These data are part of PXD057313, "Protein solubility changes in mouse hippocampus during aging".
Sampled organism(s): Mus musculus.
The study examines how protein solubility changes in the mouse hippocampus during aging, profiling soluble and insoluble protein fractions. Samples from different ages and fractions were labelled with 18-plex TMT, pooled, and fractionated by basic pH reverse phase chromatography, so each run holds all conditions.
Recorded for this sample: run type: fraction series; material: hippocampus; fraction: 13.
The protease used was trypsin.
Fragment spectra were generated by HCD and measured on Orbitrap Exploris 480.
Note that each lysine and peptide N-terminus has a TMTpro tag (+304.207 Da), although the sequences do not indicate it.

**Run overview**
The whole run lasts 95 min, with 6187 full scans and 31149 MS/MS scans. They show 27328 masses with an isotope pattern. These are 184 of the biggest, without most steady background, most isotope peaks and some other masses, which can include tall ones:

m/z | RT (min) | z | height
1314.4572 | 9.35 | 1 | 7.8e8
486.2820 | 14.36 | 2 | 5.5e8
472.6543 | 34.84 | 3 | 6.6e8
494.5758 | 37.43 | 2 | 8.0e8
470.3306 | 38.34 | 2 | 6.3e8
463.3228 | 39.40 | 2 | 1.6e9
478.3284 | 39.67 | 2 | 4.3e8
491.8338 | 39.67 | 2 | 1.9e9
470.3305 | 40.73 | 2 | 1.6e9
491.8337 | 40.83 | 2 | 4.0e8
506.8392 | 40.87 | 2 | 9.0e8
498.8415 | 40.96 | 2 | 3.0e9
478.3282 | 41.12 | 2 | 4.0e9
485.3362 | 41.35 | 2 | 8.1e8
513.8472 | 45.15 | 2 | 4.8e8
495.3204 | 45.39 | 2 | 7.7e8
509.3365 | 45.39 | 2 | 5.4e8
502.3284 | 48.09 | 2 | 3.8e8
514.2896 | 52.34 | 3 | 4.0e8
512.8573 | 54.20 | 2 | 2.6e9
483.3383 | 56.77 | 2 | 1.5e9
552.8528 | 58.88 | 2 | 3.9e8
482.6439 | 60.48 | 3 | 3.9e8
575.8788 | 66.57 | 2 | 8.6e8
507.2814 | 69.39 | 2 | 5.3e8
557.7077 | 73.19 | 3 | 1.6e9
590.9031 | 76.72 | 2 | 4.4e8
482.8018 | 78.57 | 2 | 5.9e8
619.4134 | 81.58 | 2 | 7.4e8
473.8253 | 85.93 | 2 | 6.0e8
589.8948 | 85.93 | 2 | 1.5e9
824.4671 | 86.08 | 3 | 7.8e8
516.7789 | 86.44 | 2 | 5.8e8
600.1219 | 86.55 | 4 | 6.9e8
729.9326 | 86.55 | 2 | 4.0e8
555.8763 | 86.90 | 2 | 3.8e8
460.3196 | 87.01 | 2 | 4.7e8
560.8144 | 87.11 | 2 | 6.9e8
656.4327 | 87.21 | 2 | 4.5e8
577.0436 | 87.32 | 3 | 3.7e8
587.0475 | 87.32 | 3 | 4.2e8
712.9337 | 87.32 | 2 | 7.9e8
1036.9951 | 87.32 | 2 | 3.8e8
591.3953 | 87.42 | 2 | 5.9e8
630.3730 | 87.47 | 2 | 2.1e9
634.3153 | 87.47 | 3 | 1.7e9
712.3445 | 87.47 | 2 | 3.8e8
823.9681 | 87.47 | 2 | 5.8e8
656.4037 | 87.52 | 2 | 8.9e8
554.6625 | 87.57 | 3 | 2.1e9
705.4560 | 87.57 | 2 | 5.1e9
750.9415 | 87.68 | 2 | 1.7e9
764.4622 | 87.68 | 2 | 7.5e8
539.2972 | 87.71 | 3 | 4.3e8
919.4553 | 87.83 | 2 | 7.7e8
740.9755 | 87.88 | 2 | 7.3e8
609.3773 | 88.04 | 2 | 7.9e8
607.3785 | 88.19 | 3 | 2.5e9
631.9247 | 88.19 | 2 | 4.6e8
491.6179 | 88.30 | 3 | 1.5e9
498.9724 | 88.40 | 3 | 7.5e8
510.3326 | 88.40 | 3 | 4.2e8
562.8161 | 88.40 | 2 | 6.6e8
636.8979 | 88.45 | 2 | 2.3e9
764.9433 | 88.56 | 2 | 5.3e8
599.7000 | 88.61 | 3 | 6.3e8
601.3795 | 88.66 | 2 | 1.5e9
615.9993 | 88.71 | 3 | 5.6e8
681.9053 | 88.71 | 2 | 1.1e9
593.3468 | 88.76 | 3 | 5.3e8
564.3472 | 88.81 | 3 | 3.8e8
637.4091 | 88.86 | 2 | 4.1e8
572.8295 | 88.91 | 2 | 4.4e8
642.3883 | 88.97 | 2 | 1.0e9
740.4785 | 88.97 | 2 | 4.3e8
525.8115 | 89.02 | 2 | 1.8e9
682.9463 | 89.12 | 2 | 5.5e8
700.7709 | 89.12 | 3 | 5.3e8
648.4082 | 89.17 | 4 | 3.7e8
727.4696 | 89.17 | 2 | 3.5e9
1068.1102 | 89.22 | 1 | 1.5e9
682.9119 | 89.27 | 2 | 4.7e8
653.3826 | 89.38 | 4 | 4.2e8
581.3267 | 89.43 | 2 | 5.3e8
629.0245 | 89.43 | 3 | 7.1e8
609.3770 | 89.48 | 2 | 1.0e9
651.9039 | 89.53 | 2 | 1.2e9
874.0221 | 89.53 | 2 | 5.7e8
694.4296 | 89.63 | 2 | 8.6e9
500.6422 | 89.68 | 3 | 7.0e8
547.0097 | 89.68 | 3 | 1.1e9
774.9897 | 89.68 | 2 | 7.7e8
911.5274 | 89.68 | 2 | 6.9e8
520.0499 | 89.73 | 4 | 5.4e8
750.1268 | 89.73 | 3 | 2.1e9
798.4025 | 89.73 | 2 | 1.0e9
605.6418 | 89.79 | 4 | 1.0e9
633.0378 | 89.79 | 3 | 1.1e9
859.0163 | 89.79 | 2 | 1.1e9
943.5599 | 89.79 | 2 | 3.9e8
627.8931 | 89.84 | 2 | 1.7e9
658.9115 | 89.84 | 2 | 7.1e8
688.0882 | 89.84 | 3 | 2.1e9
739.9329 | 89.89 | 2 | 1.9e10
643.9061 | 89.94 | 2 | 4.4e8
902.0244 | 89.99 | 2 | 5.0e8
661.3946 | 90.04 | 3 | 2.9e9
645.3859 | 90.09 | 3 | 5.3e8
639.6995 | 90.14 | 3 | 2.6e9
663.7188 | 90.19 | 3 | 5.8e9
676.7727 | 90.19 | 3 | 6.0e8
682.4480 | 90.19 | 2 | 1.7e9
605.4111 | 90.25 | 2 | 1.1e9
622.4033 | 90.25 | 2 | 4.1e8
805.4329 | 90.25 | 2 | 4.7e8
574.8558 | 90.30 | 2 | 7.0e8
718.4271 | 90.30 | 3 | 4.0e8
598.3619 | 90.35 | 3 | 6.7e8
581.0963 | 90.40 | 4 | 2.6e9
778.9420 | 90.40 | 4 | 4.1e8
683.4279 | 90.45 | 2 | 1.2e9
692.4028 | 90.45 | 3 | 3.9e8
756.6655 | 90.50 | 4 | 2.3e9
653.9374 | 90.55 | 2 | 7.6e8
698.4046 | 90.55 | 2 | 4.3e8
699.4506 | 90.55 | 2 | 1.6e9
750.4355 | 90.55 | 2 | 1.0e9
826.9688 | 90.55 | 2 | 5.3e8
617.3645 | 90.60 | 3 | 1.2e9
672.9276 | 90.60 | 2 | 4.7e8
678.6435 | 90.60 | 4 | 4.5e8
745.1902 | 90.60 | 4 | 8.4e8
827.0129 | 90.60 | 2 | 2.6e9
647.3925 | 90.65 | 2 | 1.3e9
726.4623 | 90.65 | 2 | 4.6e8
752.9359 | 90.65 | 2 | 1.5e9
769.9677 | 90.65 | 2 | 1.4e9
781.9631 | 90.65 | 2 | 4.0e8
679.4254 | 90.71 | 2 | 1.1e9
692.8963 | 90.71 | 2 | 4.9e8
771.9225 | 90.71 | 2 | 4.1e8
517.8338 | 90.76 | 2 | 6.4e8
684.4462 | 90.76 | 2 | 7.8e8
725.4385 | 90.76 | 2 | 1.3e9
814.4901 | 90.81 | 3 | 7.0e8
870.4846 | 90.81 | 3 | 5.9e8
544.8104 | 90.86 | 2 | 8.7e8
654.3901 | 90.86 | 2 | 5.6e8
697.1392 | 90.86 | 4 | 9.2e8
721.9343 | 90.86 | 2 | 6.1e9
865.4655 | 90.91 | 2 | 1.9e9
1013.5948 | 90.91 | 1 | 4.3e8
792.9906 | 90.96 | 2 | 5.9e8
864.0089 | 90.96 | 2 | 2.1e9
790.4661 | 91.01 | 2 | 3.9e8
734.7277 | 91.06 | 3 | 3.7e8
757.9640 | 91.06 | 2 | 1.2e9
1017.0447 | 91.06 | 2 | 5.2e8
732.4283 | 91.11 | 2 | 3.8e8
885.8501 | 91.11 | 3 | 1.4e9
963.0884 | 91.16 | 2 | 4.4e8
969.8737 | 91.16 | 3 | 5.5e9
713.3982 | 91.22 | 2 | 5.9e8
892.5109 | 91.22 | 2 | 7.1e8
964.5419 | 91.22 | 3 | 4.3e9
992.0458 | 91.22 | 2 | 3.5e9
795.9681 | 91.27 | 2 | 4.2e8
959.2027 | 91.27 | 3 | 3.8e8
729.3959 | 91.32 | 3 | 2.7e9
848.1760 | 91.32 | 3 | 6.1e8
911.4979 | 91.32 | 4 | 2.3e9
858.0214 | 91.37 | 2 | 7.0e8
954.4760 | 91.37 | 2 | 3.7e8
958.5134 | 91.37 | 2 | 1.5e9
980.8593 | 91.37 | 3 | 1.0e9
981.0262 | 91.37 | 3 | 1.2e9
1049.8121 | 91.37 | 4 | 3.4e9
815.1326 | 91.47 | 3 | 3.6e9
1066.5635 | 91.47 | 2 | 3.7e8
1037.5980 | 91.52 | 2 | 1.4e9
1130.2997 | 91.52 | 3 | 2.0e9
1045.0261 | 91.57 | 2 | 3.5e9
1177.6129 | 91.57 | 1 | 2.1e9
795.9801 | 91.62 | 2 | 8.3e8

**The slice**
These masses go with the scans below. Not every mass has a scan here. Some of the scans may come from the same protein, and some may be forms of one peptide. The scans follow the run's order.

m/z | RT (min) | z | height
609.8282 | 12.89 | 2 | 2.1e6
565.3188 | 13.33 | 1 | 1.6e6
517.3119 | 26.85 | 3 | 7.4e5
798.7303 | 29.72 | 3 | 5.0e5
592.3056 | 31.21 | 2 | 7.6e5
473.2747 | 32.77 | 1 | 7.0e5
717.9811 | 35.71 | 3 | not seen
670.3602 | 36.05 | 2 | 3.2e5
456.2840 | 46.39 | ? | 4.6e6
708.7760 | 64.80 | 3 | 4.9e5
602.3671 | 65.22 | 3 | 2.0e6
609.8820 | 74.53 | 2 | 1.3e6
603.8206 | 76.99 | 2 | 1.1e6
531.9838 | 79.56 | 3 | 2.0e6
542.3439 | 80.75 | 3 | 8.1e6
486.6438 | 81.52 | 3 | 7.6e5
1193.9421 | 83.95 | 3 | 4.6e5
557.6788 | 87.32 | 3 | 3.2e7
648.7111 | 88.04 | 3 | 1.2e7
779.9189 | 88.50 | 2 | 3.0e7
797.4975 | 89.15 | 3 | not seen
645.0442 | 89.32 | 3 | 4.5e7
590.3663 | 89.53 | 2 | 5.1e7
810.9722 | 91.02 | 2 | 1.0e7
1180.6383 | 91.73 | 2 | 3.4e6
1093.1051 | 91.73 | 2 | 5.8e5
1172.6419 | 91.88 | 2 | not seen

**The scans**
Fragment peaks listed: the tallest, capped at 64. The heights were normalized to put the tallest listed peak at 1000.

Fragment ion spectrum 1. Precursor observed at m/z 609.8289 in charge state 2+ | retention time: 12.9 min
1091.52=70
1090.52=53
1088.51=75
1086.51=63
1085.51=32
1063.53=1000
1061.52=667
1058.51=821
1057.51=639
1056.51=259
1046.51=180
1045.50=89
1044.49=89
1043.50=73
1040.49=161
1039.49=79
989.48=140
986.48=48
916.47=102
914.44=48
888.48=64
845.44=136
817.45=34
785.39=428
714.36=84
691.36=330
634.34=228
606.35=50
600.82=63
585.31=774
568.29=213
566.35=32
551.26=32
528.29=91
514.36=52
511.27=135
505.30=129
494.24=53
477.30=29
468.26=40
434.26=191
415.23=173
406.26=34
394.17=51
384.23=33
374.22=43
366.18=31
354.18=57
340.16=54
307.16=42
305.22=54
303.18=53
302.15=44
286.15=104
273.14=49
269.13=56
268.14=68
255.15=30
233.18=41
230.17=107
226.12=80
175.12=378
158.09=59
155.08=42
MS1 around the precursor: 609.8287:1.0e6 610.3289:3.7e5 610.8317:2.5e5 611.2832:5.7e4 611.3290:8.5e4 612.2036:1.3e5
Explained peaks: 175.12 -> y1+, 303.18 -> y2+, 374.22 -> y3+, 528.29 -> y5+, 585.31 -> y6+, 714.36 -> y7+, 785.39 -> y8+, 434.26 -> b1+, 505.30 -> b2+, 634.34 -> b3+, 691.36 -> b4+, 845.44 -> b6+, 916.47 -> b7+, 158.09 -> y1-NH3+, 286.15 -> y2-NH3+, 511.27 -> y5-NH3+, 568.29 -> y6-NH3+, 406.26 -> a1+, 477.30 -> a2+, 606.35 -> a3+, 817.45 -> a6+, 888.48 -> a7+, 600.82 -> p-H2O++, 226.12 -> int(PGA), 354.18 -> int(PGAQ), 305.22 -> intact tag
Putative IDs:
* EAEGPGAQR [firm]
Protein: KIF-binding protein (Kifbp, Q6ZPU9)

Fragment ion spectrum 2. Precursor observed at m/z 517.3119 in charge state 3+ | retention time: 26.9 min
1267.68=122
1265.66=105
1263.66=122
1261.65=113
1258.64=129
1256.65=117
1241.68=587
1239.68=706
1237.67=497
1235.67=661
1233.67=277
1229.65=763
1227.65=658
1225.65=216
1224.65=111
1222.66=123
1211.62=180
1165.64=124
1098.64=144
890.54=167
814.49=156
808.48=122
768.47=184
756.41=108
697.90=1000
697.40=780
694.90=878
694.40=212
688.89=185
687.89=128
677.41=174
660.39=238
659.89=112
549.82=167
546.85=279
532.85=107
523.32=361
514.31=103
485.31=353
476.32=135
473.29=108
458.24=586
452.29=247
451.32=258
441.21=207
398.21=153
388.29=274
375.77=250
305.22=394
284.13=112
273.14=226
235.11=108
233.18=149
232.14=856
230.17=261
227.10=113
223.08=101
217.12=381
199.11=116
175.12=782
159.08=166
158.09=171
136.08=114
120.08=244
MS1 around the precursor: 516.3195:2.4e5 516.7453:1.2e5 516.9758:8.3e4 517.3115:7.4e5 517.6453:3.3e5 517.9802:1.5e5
Explained peaks: 175.12 -> y1+, 232.14 -> y2+, 458.24 -> y4+, 890.54 -> y5+, 514.31 -> y6++, 1098.64 -> y7+, 549.82 -> y7++, 452.29 -> b1+, 523.32 -> b2+, 660.39 -> b3+, 546.85 -> b4++, 659.89 -> b6++, 158.09 -> y1-NH3+, 441.21 -> y4-NH3+, 284.13 -> int(PEG), 120.08 -> imm F, 305.22 -> intact tag
Putative IDs:
* FAHKPEGR [firm]
Protein: Phosphatidylinositol-3,5-bisphosphate 3-phosphatase MTMR2 (Mtmr2, Q9Z2D1)

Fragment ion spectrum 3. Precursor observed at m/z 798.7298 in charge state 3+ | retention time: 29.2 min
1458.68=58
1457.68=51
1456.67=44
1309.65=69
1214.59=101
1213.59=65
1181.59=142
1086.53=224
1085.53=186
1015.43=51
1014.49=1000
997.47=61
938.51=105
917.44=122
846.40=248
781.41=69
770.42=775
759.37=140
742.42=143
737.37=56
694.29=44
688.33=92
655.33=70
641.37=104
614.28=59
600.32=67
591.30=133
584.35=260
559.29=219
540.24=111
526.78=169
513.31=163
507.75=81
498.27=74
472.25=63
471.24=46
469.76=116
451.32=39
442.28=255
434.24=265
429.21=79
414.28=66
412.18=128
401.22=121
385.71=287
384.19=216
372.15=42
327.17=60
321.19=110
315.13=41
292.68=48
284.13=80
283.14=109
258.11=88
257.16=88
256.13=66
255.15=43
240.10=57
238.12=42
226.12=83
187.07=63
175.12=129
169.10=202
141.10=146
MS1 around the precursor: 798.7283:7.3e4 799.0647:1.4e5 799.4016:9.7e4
Explained peaks: 175.12 -> y1+, 401.22 -> y3+, 472.25 -> y4+, 559.29 -> y5+, 688.33 -> y6+, 759.37 -> y7+, 846.40 -> y8+, 917.44 -> y9+, 1014.49 -> y10+, 507.75 -> y10++, 1085.53 -> y11+, 1213.59 -> y12+, 1456.67 -> y15+, 442.28 -> b1+, 513.31 -> b2+, 257.16 -> b2++, 584.35 -> b3+, 292.68 -> b3++, 641.37 -> b4+, 321.19 -> b4++, 770.42 -> b5+, 385.71 -> b5++, 434.24 -> b6++, 938.51 -> b7+, 469.76 -> b7++, 498.27 -> b8++, 526.78 -> b9++, 1181.59 -> b10+, 591.30 -> b10++, 1309.65 -> b11+, 655.33 -> b11++, 384.19 -> y3-NH3+, 414.28 -> a1+, 742.42 -> a5+, 141.10 -> int(PA-CO), 169.10 -> int(PA), 187.07 -> int(GE), 226.12 -> int(PAG), 238.12 -> int(PAS-H2O), 240.10 -> int(EQ-H2O), 256.13 -> int(PAS), 258.11 -> int(EQ), 283.14 -> int(PAGG), 284.13 -> int(GEP), 315.13 -> int(GEQ), 327.17 -> int(APAS), 372.15 -> int(GGEQ), 412.18 -> int(PAGGE), 540.24 -> int(PAGGEQ), 1086.53 -> y11+ isotope, 1457.68 -> y15+ isotope, 1458.68 -> y15+ 2nd isotope
Putative IDs:
* HAAGEPAGGEQAPASAESAPER [firm]
Protein: APC membrane recruitment protein 2 (Amer2, Q8CCJ4)

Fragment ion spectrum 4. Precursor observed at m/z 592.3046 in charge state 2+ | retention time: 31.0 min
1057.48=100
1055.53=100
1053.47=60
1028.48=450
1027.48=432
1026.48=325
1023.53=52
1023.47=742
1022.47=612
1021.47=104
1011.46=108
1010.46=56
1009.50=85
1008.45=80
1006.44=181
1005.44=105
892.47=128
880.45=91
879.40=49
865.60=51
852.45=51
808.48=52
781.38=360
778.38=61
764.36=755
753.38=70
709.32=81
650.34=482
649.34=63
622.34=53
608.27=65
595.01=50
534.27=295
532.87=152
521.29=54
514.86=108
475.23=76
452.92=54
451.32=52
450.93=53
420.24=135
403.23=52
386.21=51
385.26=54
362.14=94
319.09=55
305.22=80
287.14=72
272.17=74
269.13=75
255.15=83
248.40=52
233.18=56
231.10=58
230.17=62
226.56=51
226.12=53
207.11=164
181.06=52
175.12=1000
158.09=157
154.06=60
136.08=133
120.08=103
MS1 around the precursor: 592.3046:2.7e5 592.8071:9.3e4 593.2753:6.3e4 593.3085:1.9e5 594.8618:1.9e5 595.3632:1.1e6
Explained peaks: 175.12 -> y1+, 403.23 -> y3+, 534.27 -> y4+, 764.36 -> y6+, 420.24 -> b1+, 521.29 -> b2+, 650.34 -> b3+, 781.38 -> b4+, 880.45 -> b5+, 1009.50 -> b6+, 158.09 -> y1-NH3+, 287.14 -> y2-NH3+, 386.21 -> y3-NH3+, 622.34 -> a3+, 753.38 -> a4+, 852.45 -> a5+, 362.14 -> int(TEM), 305.22 -> intact tag
Putative IDs:
* DTEMVER [good]
Protein: Dedicator of cytokinesis protein 7 (Dock7, Q8R1A4)

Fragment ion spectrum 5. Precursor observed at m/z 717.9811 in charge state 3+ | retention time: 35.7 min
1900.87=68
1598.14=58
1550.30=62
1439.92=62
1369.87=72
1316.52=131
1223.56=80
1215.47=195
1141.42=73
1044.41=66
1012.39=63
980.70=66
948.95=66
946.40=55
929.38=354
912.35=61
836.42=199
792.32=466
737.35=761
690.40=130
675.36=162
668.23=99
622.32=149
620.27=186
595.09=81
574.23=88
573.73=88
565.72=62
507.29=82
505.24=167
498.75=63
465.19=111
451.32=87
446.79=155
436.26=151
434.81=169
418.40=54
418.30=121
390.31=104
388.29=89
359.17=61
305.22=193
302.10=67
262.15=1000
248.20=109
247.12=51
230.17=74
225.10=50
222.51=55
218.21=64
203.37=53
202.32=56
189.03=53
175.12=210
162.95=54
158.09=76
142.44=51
Explained peaks: 175.12 -> y1+, 262.15 -> y2+, 505.24 -> y4+, 620.27 -> y5+, 792.32 -> y7+, 929.38 -> y8+, 465.19 -> y8++, 1044.41 -> y9+, 1215.47 -> y11+, 1316.52 -> y12+, 436.26 -> b1+, 507.29 -> b2+, 622.32 -> b3+, 737.35 -> b4+, 836.42 -> b5+, 1223.56 -> b9+, 158.09 -> y1-NH3+, 359.17 -> y3-H2O+, 912.35 -> y8-NH3+, 1141.42 -> y10-NH3+, 302.10 -> int(ADD), 305.22 -> intact tag
Putative IDs:
* MADDVTGNDHGDDQDSR [firm]
Protein: Neuroligin 4-like (Nlgn4l, B0F2B4)

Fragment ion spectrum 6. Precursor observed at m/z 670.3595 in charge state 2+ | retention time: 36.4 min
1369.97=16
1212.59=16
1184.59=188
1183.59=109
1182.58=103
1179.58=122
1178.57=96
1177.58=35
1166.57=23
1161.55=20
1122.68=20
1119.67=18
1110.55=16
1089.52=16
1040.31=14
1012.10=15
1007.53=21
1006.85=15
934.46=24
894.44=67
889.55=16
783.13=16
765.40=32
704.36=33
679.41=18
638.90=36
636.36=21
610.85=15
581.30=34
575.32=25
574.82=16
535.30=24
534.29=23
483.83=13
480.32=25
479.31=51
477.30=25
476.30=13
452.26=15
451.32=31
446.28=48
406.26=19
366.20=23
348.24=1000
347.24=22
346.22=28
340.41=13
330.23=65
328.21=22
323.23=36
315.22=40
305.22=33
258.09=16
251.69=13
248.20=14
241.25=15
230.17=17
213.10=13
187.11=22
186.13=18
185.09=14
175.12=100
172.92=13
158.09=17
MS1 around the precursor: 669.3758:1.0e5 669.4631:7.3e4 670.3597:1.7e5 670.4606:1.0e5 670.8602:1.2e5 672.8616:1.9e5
Explained peaks: 175.12 -> y1+, 446.28 -> y4+, 575.32 -> y5+, 704.36 -> y6+, 934.46 -> y8+, 406.26 -> b1+, 636.36 -> b3+, 765.40 -> b4+, 894.44 -> b5+, 1007.53 -> b6+, 158.09 -> y1-NH3+, 305.22 -> intact tag
Putative IDs:
* TTEEELSAR [good]
Protein: Bridge-like lipid transfer protein family member 2 (Bltp2, Q5SYL3)

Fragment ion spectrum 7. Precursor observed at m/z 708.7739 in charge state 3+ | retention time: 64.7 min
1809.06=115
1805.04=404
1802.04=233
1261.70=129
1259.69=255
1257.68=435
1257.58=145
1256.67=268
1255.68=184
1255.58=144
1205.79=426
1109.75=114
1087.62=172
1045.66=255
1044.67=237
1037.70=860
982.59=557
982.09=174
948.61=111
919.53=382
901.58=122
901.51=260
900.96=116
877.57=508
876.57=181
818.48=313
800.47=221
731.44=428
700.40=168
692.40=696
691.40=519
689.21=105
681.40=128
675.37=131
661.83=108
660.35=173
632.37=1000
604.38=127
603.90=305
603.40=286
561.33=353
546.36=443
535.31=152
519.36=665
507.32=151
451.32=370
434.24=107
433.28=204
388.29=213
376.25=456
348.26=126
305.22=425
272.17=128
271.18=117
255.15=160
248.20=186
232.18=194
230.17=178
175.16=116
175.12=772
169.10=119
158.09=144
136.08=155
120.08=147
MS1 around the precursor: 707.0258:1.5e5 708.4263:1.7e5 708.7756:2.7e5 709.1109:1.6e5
Explained peaks: 451.32 -> y1+, 1037.70 -> y4+, 519.36 -> y4++, 1205.79 -> y6+, 603.40 -> y6++, 376.25 -> b1+, 561.33 -> b4+, 632.37 -> b5+, 731.44 -> b6+, 818.48 -> b7+, 919.53 -> b8+, 1087.62 -> b10+, 546.36 -> y5-NH3++, 800.47 -> b7-H2O+, 901.51 -> b8-H2O+, 348.26 -> a1+, 604.38 -> a5+, 305.22 -> intact tag, 603.90 -> y6++ isotope
Putative IDs:
* AAGGAVSTPAPGKK [firm]
Protein: Nucleolar and coiled-body phosphoprotein 1 (Nolc1, E9Q5C9)

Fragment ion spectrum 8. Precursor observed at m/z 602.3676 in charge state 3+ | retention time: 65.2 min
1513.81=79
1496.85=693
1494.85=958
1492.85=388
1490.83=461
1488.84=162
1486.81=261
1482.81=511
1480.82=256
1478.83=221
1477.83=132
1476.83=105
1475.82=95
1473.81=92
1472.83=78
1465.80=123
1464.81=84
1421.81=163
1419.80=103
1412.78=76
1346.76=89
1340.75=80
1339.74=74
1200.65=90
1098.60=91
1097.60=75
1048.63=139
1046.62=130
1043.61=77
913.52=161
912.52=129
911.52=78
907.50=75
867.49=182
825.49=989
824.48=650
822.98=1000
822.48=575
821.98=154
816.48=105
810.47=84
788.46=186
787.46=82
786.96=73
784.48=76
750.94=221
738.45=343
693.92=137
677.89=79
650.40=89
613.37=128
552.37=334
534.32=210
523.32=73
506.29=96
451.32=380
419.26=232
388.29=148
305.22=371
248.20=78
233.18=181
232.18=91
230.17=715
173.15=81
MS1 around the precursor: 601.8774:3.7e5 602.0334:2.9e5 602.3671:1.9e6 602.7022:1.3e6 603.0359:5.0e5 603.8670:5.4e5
Explained peaks: 451.32 -> y1+, 552.37 -> y2+, 738.45 -> y3+, 867.49 -> y4+, 650.40 -> y5++, 693.92 -> y6++, 419.26 -> b1+, 506.29 -> b2+, 534.32 -> b4++, 677.89 -> b6++, 305.22 -> intact tag
Putative IDs:
* NSKEWTK [good]
Protein: Glycogen phosphorylase, brain form (Pygb, Q8CI94)

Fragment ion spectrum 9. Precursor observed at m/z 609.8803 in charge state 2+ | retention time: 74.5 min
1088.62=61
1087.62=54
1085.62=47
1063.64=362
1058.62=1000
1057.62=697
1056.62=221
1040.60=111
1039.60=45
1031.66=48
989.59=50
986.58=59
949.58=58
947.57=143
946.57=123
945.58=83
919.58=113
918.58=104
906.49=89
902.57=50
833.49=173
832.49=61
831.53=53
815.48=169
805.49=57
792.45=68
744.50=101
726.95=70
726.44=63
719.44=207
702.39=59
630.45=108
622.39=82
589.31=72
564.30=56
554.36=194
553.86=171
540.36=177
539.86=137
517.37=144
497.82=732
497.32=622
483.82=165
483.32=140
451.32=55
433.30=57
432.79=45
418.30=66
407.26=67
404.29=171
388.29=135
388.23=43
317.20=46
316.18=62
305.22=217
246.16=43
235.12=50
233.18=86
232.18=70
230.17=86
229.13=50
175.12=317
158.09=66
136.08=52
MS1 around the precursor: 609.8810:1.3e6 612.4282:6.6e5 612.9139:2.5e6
Explained peaks: 175.12 -> y1+, 246.16 -> y2+, 317.20 -> y3+, 388.23 -> y4+, 589.31 -> y6+, 702.39 -> y7+, 815.48 -> y8+, 404.29 -> b1+, 517.37 -> b2+, 630.45 -> b3+, 744.50 -> b4+, 831.53 -> b5+, 902.57 -> b6+, 158.09 -> y1-NH3+, 229.13 -> y2-NH3+, 305.22 -> intact tag
Putative IDs:
* VLLNSAAAR [firm]
Protein: Potassium voltage-gated channel subfamily KQT member 5 (Kcnq5, Q9JK45)

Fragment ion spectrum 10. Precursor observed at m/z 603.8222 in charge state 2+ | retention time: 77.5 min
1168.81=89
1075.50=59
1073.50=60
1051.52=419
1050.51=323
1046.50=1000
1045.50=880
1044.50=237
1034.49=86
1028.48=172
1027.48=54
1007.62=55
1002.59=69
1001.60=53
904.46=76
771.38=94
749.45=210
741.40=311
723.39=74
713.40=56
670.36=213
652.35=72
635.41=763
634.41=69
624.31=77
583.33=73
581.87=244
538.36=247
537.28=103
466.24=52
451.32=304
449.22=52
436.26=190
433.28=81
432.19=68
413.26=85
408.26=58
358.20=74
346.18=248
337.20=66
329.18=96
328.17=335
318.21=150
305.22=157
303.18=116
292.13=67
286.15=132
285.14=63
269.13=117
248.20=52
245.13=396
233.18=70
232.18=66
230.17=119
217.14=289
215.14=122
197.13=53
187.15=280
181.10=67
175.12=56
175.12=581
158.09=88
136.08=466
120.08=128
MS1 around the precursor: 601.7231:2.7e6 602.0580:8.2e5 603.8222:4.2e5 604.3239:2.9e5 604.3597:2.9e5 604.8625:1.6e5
Explained peaks: 175.12 -> y1+, 303.18 -> y2+, 466.24 -> y3+, 537.28 -> y4+, 624.31 -> y5+, 771.38 -> y6+, 436.26 -> b1+, 583.33 -> b2+, 670.36 -> b3+, 741.40 -> b4+, 904.46 -> b5+, 158.09 -> y1-NH3+, 286.15 -> y2-NH3+, 449.22 -> y3-NH3+, 652.35 -> b3-H2O+, 723.39 -> b4-H2O+, 408.26 -> a1+, 713.40 -> a4+, 120.08 -> imm F, 136.08 -> imm Y, 305.22 -> intact tag
Putative IDs:
* MFSAYQR [firm]
Protein: Disheveled-associated activator of morphogenesis 2 (Daam2, Q80U19)

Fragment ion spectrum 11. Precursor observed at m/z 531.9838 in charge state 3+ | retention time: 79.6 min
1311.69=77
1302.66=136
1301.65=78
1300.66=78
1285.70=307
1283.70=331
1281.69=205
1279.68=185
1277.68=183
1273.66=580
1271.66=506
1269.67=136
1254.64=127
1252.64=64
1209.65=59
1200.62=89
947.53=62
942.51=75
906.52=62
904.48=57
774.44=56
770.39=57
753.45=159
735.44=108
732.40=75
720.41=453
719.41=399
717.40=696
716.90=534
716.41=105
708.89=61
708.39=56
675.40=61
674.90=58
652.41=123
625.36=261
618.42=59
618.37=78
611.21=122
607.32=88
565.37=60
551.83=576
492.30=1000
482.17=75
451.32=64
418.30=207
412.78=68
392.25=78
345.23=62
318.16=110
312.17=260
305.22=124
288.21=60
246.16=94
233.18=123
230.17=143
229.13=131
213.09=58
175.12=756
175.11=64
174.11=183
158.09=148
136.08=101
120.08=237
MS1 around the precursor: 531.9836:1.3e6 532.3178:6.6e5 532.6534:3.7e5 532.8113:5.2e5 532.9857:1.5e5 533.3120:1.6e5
Explained peaks: 175.12 -> y1+, 246.16 -> y2+, 345.23 -> y3+, 492.30 -> y4+, 607.32 -> y5+, 770.39 -> y6+, 392.25 -> b1+, 412.78 -> b2++, 551.83 -> b4++, 625.36 -> b5++, 674.90 -> b6++, 158.09 -> y1-NH3+, 229.13 -> y2-NH3+, 120.08 -> imm F, 136.08 -> imm Y, 305.22 -> intact tag, 675.40 -> b6++ isotope
Putative IDs:
* SKYDFVAR [firm]
Protein: Epidermal growth factor receptor kinase substrate 8 (Eps8, Q08509)

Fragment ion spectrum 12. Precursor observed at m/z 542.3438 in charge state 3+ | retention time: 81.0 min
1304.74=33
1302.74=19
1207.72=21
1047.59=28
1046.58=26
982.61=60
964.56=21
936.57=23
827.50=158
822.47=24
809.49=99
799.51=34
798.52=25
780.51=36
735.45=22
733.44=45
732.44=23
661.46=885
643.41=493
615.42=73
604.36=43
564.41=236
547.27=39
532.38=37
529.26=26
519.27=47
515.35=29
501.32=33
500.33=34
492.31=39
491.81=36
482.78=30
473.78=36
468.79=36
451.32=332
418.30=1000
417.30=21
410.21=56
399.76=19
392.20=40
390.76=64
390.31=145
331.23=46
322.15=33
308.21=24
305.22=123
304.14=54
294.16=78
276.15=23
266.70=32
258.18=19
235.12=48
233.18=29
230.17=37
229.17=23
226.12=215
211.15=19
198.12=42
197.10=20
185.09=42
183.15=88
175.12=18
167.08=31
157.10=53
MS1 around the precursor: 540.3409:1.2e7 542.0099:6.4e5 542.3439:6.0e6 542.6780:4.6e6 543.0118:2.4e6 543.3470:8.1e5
Explained peaks: 451.32 -> y1+, 564.41 -> y2+, 661.46 -> y3+, 331.23 -> y3++, 798.52 -> y4+, 399.76 -> y4++, 982.61 -> y6+, 491.81 -> y6++, 1207.72 -> y8+, 604.36 -> y8++, 418.30 -> b1+, 515.35 -> b2+, 643.41 -> b3+, 827.50 -> b5+, 964.56 -> b6+, 482.78 -> b6++, 780.51 -> y4-H2O+, 809.49 -> b5-H2O+, 473.78 -> b6-H2O++, 390.31 -> a1+, 615.42 -> a3+, 799.51 -> a5+, 936.57 -> a6+, 157.10 -> int(PS-CO), 167.08 -> int(PS-H2O), 183.15 -> int(PL-CO), 185.09 -> int(PS), 198.12 -> int(PQ-CO), 211.15 -> int(PL), 226.12 -> int(PQ), 235.12 -> int(HP), 304.14 -> int(PSH-H2O), 322.15 -> int(PSH), 410.21 -> int(PQPS), 547.27 -> int(PQPSH), 305.22 -> intact tag, 492.31 -> y6++ isotope
Putative IDs:
* IPQPSHPLK [firm]
Protein: Disheveled-associated activator of morphogenesis 2 (Daam2, Q80U19)

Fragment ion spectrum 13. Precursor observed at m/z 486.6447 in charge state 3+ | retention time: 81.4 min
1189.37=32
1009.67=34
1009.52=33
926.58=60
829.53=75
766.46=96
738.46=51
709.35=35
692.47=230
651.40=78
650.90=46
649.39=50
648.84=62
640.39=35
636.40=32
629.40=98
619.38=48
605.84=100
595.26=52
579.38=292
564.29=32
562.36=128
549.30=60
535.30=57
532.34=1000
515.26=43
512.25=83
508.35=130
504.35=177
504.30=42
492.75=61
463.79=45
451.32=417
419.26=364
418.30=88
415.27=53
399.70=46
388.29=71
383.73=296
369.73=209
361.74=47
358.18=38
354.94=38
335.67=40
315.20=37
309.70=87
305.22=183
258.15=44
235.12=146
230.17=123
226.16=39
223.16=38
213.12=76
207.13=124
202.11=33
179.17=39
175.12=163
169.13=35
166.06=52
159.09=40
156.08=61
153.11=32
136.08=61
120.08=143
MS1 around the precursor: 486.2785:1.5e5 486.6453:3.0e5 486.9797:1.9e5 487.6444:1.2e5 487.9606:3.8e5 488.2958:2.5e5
Explained peaks: 451.32 -> y1+, 226.16 -> y1++, 579.38 -> y2+, 692.47 -> y3+, 829.53 -> y4+, 415.27 -> y4++, 926.58 -> y5+, 463.79 -> y5++, 419.26 -> b1+, 532.34 -> b2+, 629.40 -> b3+, 766.46 -> b4+, 383.73 -> b4++, 504.30 -> b6++, 562.36 -> y2-NH3+, 504.35 -> a2+, 738.46 -> a4+, 207.13 -> int(PH-CO), 235.12 -> int(PH), 305.22 -> intact tag
Putative IDs:
* NLPHLQK [firm]
Protein: Cilia- and flagella-associated protein 410 (Cfap410, Q8C6G1)

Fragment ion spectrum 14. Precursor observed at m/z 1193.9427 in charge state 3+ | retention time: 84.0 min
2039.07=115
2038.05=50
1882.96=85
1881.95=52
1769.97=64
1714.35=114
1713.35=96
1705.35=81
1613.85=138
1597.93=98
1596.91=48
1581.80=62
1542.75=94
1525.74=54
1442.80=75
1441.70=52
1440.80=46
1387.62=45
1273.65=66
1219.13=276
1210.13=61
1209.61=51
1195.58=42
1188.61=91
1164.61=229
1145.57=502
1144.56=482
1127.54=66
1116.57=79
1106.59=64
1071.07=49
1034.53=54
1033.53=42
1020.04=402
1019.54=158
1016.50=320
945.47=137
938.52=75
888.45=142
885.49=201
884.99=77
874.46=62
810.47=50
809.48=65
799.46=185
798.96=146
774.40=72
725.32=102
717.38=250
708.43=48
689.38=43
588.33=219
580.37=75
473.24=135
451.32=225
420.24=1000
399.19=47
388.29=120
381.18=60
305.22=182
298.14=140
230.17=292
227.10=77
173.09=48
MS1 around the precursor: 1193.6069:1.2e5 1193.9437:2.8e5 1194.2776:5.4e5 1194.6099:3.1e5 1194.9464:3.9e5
Explained peaks: 451.32 -> y1+, 580.37 -> y2+, 708.43 -> y3+, 809.48 -> y4+, 938.52 -> y5+, 1164.61 -> y7+, 1596.91 -> y8+, 798.96 -> y8++, 884.99 -> y10++, 1019.54 -> y13++, 420.24 -> b1+, 588.33 -> b3+, 717.38 -> b4+, 774.40 -> b5+, 888.45 -> b6+, 945.47 -> b7+, 1016.50 -> b8+, 1144.56 -> b9+, 1441.70 -> b12+, 1542.75 -> b13+, 1210.13 -> y17-NH3++, 1273.65 -> y18-H2O++, 1127.54 -> b9-NH3+, 689.38 -> a4+, 1116.57 -> a9+, 173.09 -> int(AT), 227.10 -> int(PE), 298.14 -> int(PAE), 399.19 -> int(PEAT), 874.46 -> int(PGDGDK), 305.22 -> intact tag, 799.46 -> y8++ isotope, 1145.57 -> b9+ isotope
Putative IDs:
* DPAEGNGAQPEATPGDGDKPEETQEK [firm]
Protein: Neutral alpha-glucosidase AB (Ganab, Q8BHN3)

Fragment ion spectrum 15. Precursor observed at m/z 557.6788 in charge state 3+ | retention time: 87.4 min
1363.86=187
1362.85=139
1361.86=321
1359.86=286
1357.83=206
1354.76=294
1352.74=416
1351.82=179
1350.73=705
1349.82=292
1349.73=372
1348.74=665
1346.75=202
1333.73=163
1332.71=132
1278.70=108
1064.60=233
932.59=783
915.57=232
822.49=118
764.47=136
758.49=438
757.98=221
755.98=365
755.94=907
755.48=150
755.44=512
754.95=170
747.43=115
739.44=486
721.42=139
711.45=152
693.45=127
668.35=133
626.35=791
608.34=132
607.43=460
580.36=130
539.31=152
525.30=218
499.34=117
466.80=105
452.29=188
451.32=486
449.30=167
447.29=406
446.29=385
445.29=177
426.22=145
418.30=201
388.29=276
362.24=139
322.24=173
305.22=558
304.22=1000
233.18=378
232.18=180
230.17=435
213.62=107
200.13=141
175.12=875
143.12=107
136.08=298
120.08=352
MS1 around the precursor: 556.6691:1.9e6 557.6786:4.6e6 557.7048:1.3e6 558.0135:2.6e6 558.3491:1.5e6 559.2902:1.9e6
Explained peaks: 175.12 -> y1+, 607.43 -> y2+, 304.22 -> y2++, 932.59 -> y5+, 466.80 -> y5++, 362.24 -> b1+, 525.30 -> b2+, 626.35 -> b3+, 739.44 -> b4+, 1064.60 -> b7+, 915.57 -> y5-NH3+, 608.34 -> b3-H2O+, 721.42 -> b4-H2O+, 711.45 -> a4+, 136.08 -> imm Y, 305.22 -> intact tag
Putative IDs:
* GYTIPIDKR [tentative]
* GYTIPLDKR [tentative]
Protein: SNW domain-containing protein 1 (Snw1, Q9CSN1)

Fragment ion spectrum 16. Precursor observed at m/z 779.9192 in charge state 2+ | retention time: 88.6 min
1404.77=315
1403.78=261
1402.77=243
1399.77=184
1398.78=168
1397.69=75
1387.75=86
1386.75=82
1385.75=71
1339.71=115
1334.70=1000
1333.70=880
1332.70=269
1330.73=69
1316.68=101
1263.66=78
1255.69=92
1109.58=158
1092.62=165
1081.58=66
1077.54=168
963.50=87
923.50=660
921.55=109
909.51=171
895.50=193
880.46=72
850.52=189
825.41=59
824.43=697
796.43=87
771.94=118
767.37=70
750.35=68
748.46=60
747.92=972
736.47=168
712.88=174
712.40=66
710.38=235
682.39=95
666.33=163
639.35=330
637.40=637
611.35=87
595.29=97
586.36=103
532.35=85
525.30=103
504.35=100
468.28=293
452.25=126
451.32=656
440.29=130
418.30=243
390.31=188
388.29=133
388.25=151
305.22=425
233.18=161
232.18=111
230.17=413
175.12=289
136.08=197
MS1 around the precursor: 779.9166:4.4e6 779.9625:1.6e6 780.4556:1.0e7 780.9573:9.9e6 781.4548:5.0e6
Explained peaks: 175.12 -> y1+, 595.29 -> y5+, 666.33 -> y6+, 767.37 -> y7+, 880.46 -> y8+, 418.30 -> b1+, 532.35 -> b2+, 1255.69 -> b9+, 750.35 -> y7-NH3+, 963.50 -> y9-CH4SO+, 1077.54 -> y10-CH4SO+, 390.31 -> a1+, 504.35 -> a2+, 747.92 -> p-CH4SO++, 136.08 -> imm Y, 305.22 -> intact tag
Putative IDs:
* INM(+15.99)LTAGYAER [good]
Protein: Connector enhancer of kinase suppressor of ras 2 (Cnksr2, Q80YA9)

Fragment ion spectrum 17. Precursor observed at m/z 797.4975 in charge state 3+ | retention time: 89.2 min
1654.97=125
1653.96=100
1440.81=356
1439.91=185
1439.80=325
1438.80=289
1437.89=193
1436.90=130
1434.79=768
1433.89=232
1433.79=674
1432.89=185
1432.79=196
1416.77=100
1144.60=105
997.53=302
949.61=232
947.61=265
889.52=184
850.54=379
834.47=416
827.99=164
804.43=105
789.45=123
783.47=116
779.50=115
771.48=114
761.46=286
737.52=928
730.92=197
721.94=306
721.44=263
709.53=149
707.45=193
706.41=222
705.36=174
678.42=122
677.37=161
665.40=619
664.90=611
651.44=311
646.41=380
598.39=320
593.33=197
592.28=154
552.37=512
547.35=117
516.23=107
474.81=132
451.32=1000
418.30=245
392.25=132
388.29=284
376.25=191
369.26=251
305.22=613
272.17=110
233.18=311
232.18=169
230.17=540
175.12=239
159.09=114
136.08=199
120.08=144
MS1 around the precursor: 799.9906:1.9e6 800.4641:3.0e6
Explained peaks: 451.32 -> y1+, 552.37 -> y2+, 651.44 -> y3+, 779.50 -> y4+, 850.54 -> y5+, 949.61 -> y6+, 1653.96 -> y13+, 737.52 -> b1+, 369.26 -> b1++, 664.90 -> b7++, 721.44 -> b8++, 709.53 -> a1+, 592.28 -> int(PPPEGN), 305.22 -> intact tag, 665.40 -> b7++ isotope, 721.94 -> b8++ isotope, 1654.97 -> y13+ isotope
Putative IDs:
* KPPPEGNIVAQVTK [firm]
Protein: Solute carrier family 15 member 2 (Slc15a2, Q9ES07)

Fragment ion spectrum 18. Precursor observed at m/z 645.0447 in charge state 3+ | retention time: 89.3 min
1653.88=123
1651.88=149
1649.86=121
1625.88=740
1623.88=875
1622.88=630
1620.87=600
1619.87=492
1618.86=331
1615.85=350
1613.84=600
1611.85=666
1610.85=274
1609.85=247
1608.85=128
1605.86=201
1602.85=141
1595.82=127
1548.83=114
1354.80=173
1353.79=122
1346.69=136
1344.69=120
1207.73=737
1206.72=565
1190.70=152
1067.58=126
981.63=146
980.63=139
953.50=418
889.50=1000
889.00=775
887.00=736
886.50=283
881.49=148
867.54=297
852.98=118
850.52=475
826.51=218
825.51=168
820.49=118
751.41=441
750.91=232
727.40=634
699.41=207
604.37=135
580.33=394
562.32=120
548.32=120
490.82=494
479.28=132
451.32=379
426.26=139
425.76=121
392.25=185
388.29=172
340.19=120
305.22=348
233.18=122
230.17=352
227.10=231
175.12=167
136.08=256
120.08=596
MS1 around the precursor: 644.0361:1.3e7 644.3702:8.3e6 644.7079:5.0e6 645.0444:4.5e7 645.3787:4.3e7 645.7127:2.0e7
Explained peaks: 451.32 -> y1+, 867.54 -> y4+, 980.63 -> y5+, 490.82 -> y5++, 1206.72 -> y7+, 1353.79 -> y8+, 392.25 -> b1+, 479.28 -> b2+, 580.33 -> b3+, 727.40 -> b4+, 953.50 -> b6+, 850.52 -> y4-NH3+, 425.76 -> y4-NH3++, 562.32 -> b3-H2O+, 699.41 -> a4+, 340.19 -> int(PEL), 120.08 -> imm F, 136.08 -> imm Y, 305.22 -> intact tag, 981.63 -> y5+ isotope, 1207.73 -> y7+ isotope, 1354.80 -> y8+ isotope
Putative IDs:
* SSTFPELPYRK [firm]
Protein: Phenylalanine--tRNA ligase beta subunit (Farsb, Q9WUA2)

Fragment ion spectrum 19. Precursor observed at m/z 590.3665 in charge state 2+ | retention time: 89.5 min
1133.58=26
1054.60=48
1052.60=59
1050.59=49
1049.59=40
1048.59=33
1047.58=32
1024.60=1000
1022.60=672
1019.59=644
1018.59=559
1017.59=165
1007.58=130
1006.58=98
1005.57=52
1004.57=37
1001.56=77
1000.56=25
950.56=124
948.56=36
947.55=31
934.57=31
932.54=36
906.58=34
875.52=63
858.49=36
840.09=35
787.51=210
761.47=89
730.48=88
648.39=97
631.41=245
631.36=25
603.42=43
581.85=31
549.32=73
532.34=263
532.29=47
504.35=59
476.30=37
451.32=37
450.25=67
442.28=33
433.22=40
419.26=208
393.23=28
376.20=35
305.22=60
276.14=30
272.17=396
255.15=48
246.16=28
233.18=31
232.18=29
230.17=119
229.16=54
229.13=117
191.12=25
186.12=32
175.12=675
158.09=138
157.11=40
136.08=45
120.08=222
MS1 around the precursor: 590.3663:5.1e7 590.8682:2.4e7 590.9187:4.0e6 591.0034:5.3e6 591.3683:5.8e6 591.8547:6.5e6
Explained peaks: 175.12 -> y1+, 246.16 -> y2+, 393.23 -> y3+, 450.25 -> y4+, 549.32 -> y5+, 648.39 -> y6+, 761.47 -> y7+, 419.26 -> b1+, 532.34 -> b2+, 631.41 -> b3+, 730.48 -> b4+, 787.51 -> b5+, 934.57 -> b6+, 157.11 -> y1-H2O+, 158.09 -> y1-NH3+, 229.13 -> y2-NH3+, 376.20 -> y3-NH3+, 433.22 -> y4-NH3+, 532.29 -> y5-NH3+, 631.36 -> y6-NH3+, 504.35 -> a2+, 603.42 -> a3+, 906.58 -> a6+, 581.85 -> p-NH3++, 276.14 -> int(GFA), 120.08 -> imm F, 305.22 -> intact tag
Putative IDs:
* NIVVGFAR [firm]
Protein: Propionyl-CoA carboxylase beta chain, mitochondrial (Pccb, Q99MN9)

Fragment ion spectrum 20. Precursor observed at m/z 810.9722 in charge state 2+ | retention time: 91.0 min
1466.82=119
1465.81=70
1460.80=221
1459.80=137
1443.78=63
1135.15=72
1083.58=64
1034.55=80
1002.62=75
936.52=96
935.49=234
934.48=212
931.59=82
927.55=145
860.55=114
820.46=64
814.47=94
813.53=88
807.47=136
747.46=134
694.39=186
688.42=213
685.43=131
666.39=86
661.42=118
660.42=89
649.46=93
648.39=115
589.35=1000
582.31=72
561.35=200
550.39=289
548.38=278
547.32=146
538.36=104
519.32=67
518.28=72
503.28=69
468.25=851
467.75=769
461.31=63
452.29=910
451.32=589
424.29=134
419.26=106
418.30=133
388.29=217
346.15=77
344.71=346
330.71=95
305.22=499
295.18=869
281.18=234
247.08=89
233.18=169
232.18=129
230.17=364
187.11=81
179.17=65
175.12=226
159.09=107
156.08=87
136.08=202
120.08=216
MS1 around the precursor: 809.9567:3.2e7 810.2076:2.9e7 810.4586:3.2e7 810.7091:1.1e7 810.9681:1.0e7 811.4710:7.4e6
Explained peaks: 451.32 -> y1+, 538.36 -> y2+, 685.43 -> y3+, 814.47 -> y4+, 927.55 -> y5+, 419.26 -> b1+, 547.32 -> b2+, 694.39 -> b3+, 807.47 -> b4+, 936.52 -> b5+, 1083.58 -> b6+, 519.32 -> a2+, 666.39 -> a3+, 120.08 -> imm F, 305.22 -> intact tag
Putative IDs:
* NQFLEFSK [firm]
Protein: Carbonic anhydrase 4 (Ca4, Q64444)

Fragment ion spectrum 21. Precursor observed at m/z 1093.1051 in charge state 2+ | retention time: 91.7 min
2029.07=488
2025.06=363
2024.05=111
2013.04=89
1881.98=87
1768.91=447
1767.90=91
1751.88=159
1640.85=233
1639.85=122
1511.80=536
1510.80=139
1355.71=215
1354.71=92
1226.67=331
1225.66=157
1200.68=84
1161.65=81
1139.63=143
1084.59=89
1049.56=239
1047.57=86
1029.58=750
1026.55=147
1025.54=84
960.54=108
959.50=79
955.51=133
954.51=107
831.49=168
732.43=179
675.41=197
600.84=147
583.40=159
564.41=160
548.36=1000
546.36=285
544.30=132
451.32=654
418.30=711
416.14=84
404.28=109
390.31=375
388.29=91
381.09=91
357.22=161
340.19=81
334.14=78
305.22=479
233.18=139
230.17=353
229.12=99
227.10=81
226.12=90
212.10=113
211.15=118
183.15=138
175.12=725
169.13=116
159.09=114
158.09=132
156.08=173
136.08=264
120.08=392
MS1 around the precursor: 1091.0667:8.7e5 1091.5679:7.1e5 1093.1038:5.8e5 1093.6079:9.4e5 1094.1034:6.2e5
Explained peaks: 175.12 -> y1+, 548.36 -> y4+, 954.51 -> y8+, 1025.54 -> y9+, 1225.66 -> y11+, 1354.71 -> y12+, 1510.80 -> y14+, 1639.85 -> y15+, 1767.90 -> y16+, 418.30 -> b1+, 546.36 -> b2+, 675.41 -> b3+, 732.43 -> b4+, 831.49 -> b5+, 960.54 -> b6+, 1047.57 -> b7+, 158.09 -> y1-NH3+, 390.31 -> a1+, 1084.59 -> p-NH3++, 120.08 -> imm F, 136.08 -> imm Y, 305.22 -> intact tag, 1640.85 -> y15+ isotope
Putative IDs:
* IQEGVESLAGYADIFLR [firm]
Protein: Propionyl-CoA carboxylase beta chain, mitochondrial (Pccb, Q99MN9)

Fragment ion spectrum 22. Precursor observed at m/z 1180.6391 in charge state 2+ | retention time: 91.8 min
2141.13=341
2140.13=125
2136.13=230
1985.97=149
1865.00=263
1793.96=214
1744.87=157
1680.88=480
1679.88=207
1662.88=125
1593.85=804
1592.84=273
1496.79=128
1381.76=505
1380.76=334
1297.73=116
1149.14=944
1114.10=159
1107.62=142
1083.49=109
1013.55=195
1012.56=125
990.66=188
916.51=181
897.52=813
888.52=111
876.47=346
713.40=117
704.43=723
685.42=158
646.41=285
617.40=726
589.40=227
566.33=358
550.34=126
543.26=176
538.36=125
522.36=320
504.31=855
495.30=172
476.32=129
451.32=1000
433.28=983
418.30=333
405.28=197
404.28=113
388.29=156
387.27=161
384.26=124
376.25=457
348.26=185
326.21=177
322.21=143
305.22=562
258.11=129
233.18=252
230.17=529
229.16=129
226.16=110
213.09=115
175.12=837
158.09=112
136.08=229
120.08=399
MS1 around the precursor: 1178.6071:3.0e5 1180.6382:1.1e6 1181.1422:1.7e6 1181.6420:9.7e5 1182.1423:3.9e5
Explained peaks: 175.12 -> y1+, 387.27 -> y3+, 550.34 -> y4+, 713.40 -> y5+, 897.52 -> y7+, 1012.56 -> y8+, 1297.73 -> y11+, 433.28 -> b1+, 504.31 -> b2+, 617.40 -> b3+, 704.43 -> b4+, 916.51 -> b6+, 158.09 -> y1-NH3+, 1380.76 -> y12-CH4SO+, 1592.84 -> y14-CH4SO+, 1679.88 -> y15-CH4SO+, 405.28 -> a1+, 476.32 -> a2+, 589.40 -> a3+, 888.52 -> a6+, 136.08 -> imm Y, 305.22 -> intact tag, 1381.76 -> y12-CH4SO+ isotope
Putative IDs:
* QALSPDM(+15.99)LATDLAYYLVR [firm]
Protein: Argininosuccinate lyase (Asl, Q91YI0)

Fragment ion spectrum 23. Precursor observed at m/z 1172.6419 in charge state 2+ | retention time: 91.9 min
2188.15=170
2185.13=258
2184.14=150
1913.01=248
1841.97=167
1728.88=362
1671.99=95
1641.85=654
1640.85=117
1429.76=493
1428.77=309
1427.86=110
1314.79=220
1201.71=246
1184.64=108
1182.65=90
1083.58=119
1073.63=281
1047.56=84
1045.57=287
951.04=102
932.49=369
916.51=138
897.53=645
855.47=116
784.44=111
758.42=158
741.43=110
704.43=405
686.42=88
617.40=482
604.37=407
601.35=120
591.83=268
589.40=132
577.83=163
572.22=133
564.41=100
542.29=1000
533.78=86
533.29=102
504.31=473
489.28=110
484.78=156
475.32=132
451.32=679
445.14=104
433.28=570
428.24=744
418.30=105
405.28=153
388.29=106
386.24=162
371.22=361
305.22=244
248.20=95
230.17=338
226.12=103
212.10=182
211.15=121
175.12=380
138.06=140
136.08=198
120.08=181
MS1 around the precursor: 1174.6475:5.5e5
Against scan 22, this peptide measures about 15.99 Da lighter. Shared peaks include scan 22's b1+, b2+, b3+, b4+, b6+, y1+ and y7+.
Explained peaks: 175.12 -> y1+, 784.44 -> y6+, 897.53 -> y7+, 1184.64 -> y10+, 1428.77 -> y12+, 1640.85 -> y14+, 433.28 -> b1+, 504.31 -> b2+, 617.40 -> b3+, 704.43 -> b4+, 916.51 -> b6+, 1047.56 -> b7+, 686.42 -> b4-H2O+, 405.28 -> a1+, 589.40 -> a3+, 136.08 -> imm Y, 305.22 -> intact tag, 1429.76 -> y12+ isotope
Putative IDs:
* QALSPDMLATDLAYYLVR [firm]
Protein: Argininosuccinate lyase (Asl, Q91YI0)

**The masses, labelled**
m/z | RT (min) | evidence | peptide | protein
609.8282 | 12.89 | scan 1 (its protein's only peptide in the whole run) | EAEGPGAQR | Kifbp (rests on one peptide)
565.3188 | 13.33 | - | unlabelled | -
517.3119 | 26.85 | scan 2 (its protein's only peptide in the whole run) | FAHKPEGR | Mtmr2 (rests on one peptide)
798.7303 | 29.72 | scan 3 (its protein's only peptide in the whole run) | HAAGEPAGGEQAPASAESAPER | Amer2 (rests on one peptide)
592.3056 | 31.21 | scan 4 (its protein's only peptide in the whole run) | DTEMVER | Dock7 (rests on one peptide)
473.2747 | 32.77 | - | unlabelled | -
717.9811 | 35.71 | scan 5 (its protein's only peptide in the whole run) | MADDVTGNDHGDDQDSR | Nlgn4l (rests on one peptide)
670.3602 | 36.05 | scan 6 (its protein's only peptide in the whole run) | TTEEELSAR | Bltp2 (rests on one peptide)
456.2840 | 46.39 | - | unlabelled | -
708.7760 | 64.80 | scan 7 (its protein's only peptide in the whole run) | AAGGAVSTPAPGKK | Nolc1 (rests on one peptide)
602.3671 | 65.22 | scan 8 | NSKEWTK | Pygb
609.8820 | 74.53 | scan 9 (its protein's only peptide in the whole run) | VLLNSAAAR | Kcnq5 (rests on one peptide)
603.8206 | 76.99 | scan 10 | MFSAYQR | Daam2
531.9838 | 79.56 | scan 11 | SKYDFVAR | Eps8
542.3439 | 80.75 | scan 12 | IPQPSHPLK | Daam2
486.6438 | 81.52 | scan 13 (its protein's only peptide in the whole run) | NLPHLQK | Cfap410 (rests on one peptide)
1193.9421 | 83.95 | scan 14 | DPAEGNGAQPEATPGDGDKPEETQEK | Ganab
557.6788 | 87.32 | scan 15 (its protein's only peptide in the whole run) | GYTIPIDKR (I or L uncertain) | Snw1 (rests on one peptide)
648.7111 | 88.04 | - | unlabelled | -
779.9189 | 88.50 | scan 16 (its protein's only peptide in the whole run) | INM(+15.99)LTAGYAER | Cnksr2 (rests on one peptide)
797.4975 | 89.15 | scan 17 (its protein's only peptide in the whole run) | KPPPEGNIVAQVTK | Slc15a2 (rests on one peptide)
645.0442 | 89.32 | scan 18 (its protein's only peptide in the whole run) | SSTFPELPYRK | Farsb (rests on one peptide)
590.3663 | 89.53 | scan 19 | NIVVGFAR | Pccb
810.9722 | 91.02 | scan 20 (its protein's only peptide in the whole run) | NQFLEFSK | Ca4 (rests on one peptide)
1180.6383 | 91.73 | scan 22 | QALSPDM(+15.99)LATDLAYYLVR | Asl
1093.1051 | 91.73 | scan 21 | IQEGVESLAGYADIFLR | Pccb
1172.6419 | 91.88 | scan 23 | QALSPDMLATDLAYYLVR | Asl

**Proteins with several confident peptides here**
- Scans 10 and 12: 2 peptides of Disheveled-associated activator of morphogenesis 2 (Daam2, Q80U19). These scans cover residues 598-606 and 643-649 of its 1115 residues.
- Scans 19 and 21: 2 peptides of Propionyl-CoA carboxylase beta chain, mitochondrial (Pccb, Q99MN9). These scans cover residues 168-184 and 341-348 of its 541 residues.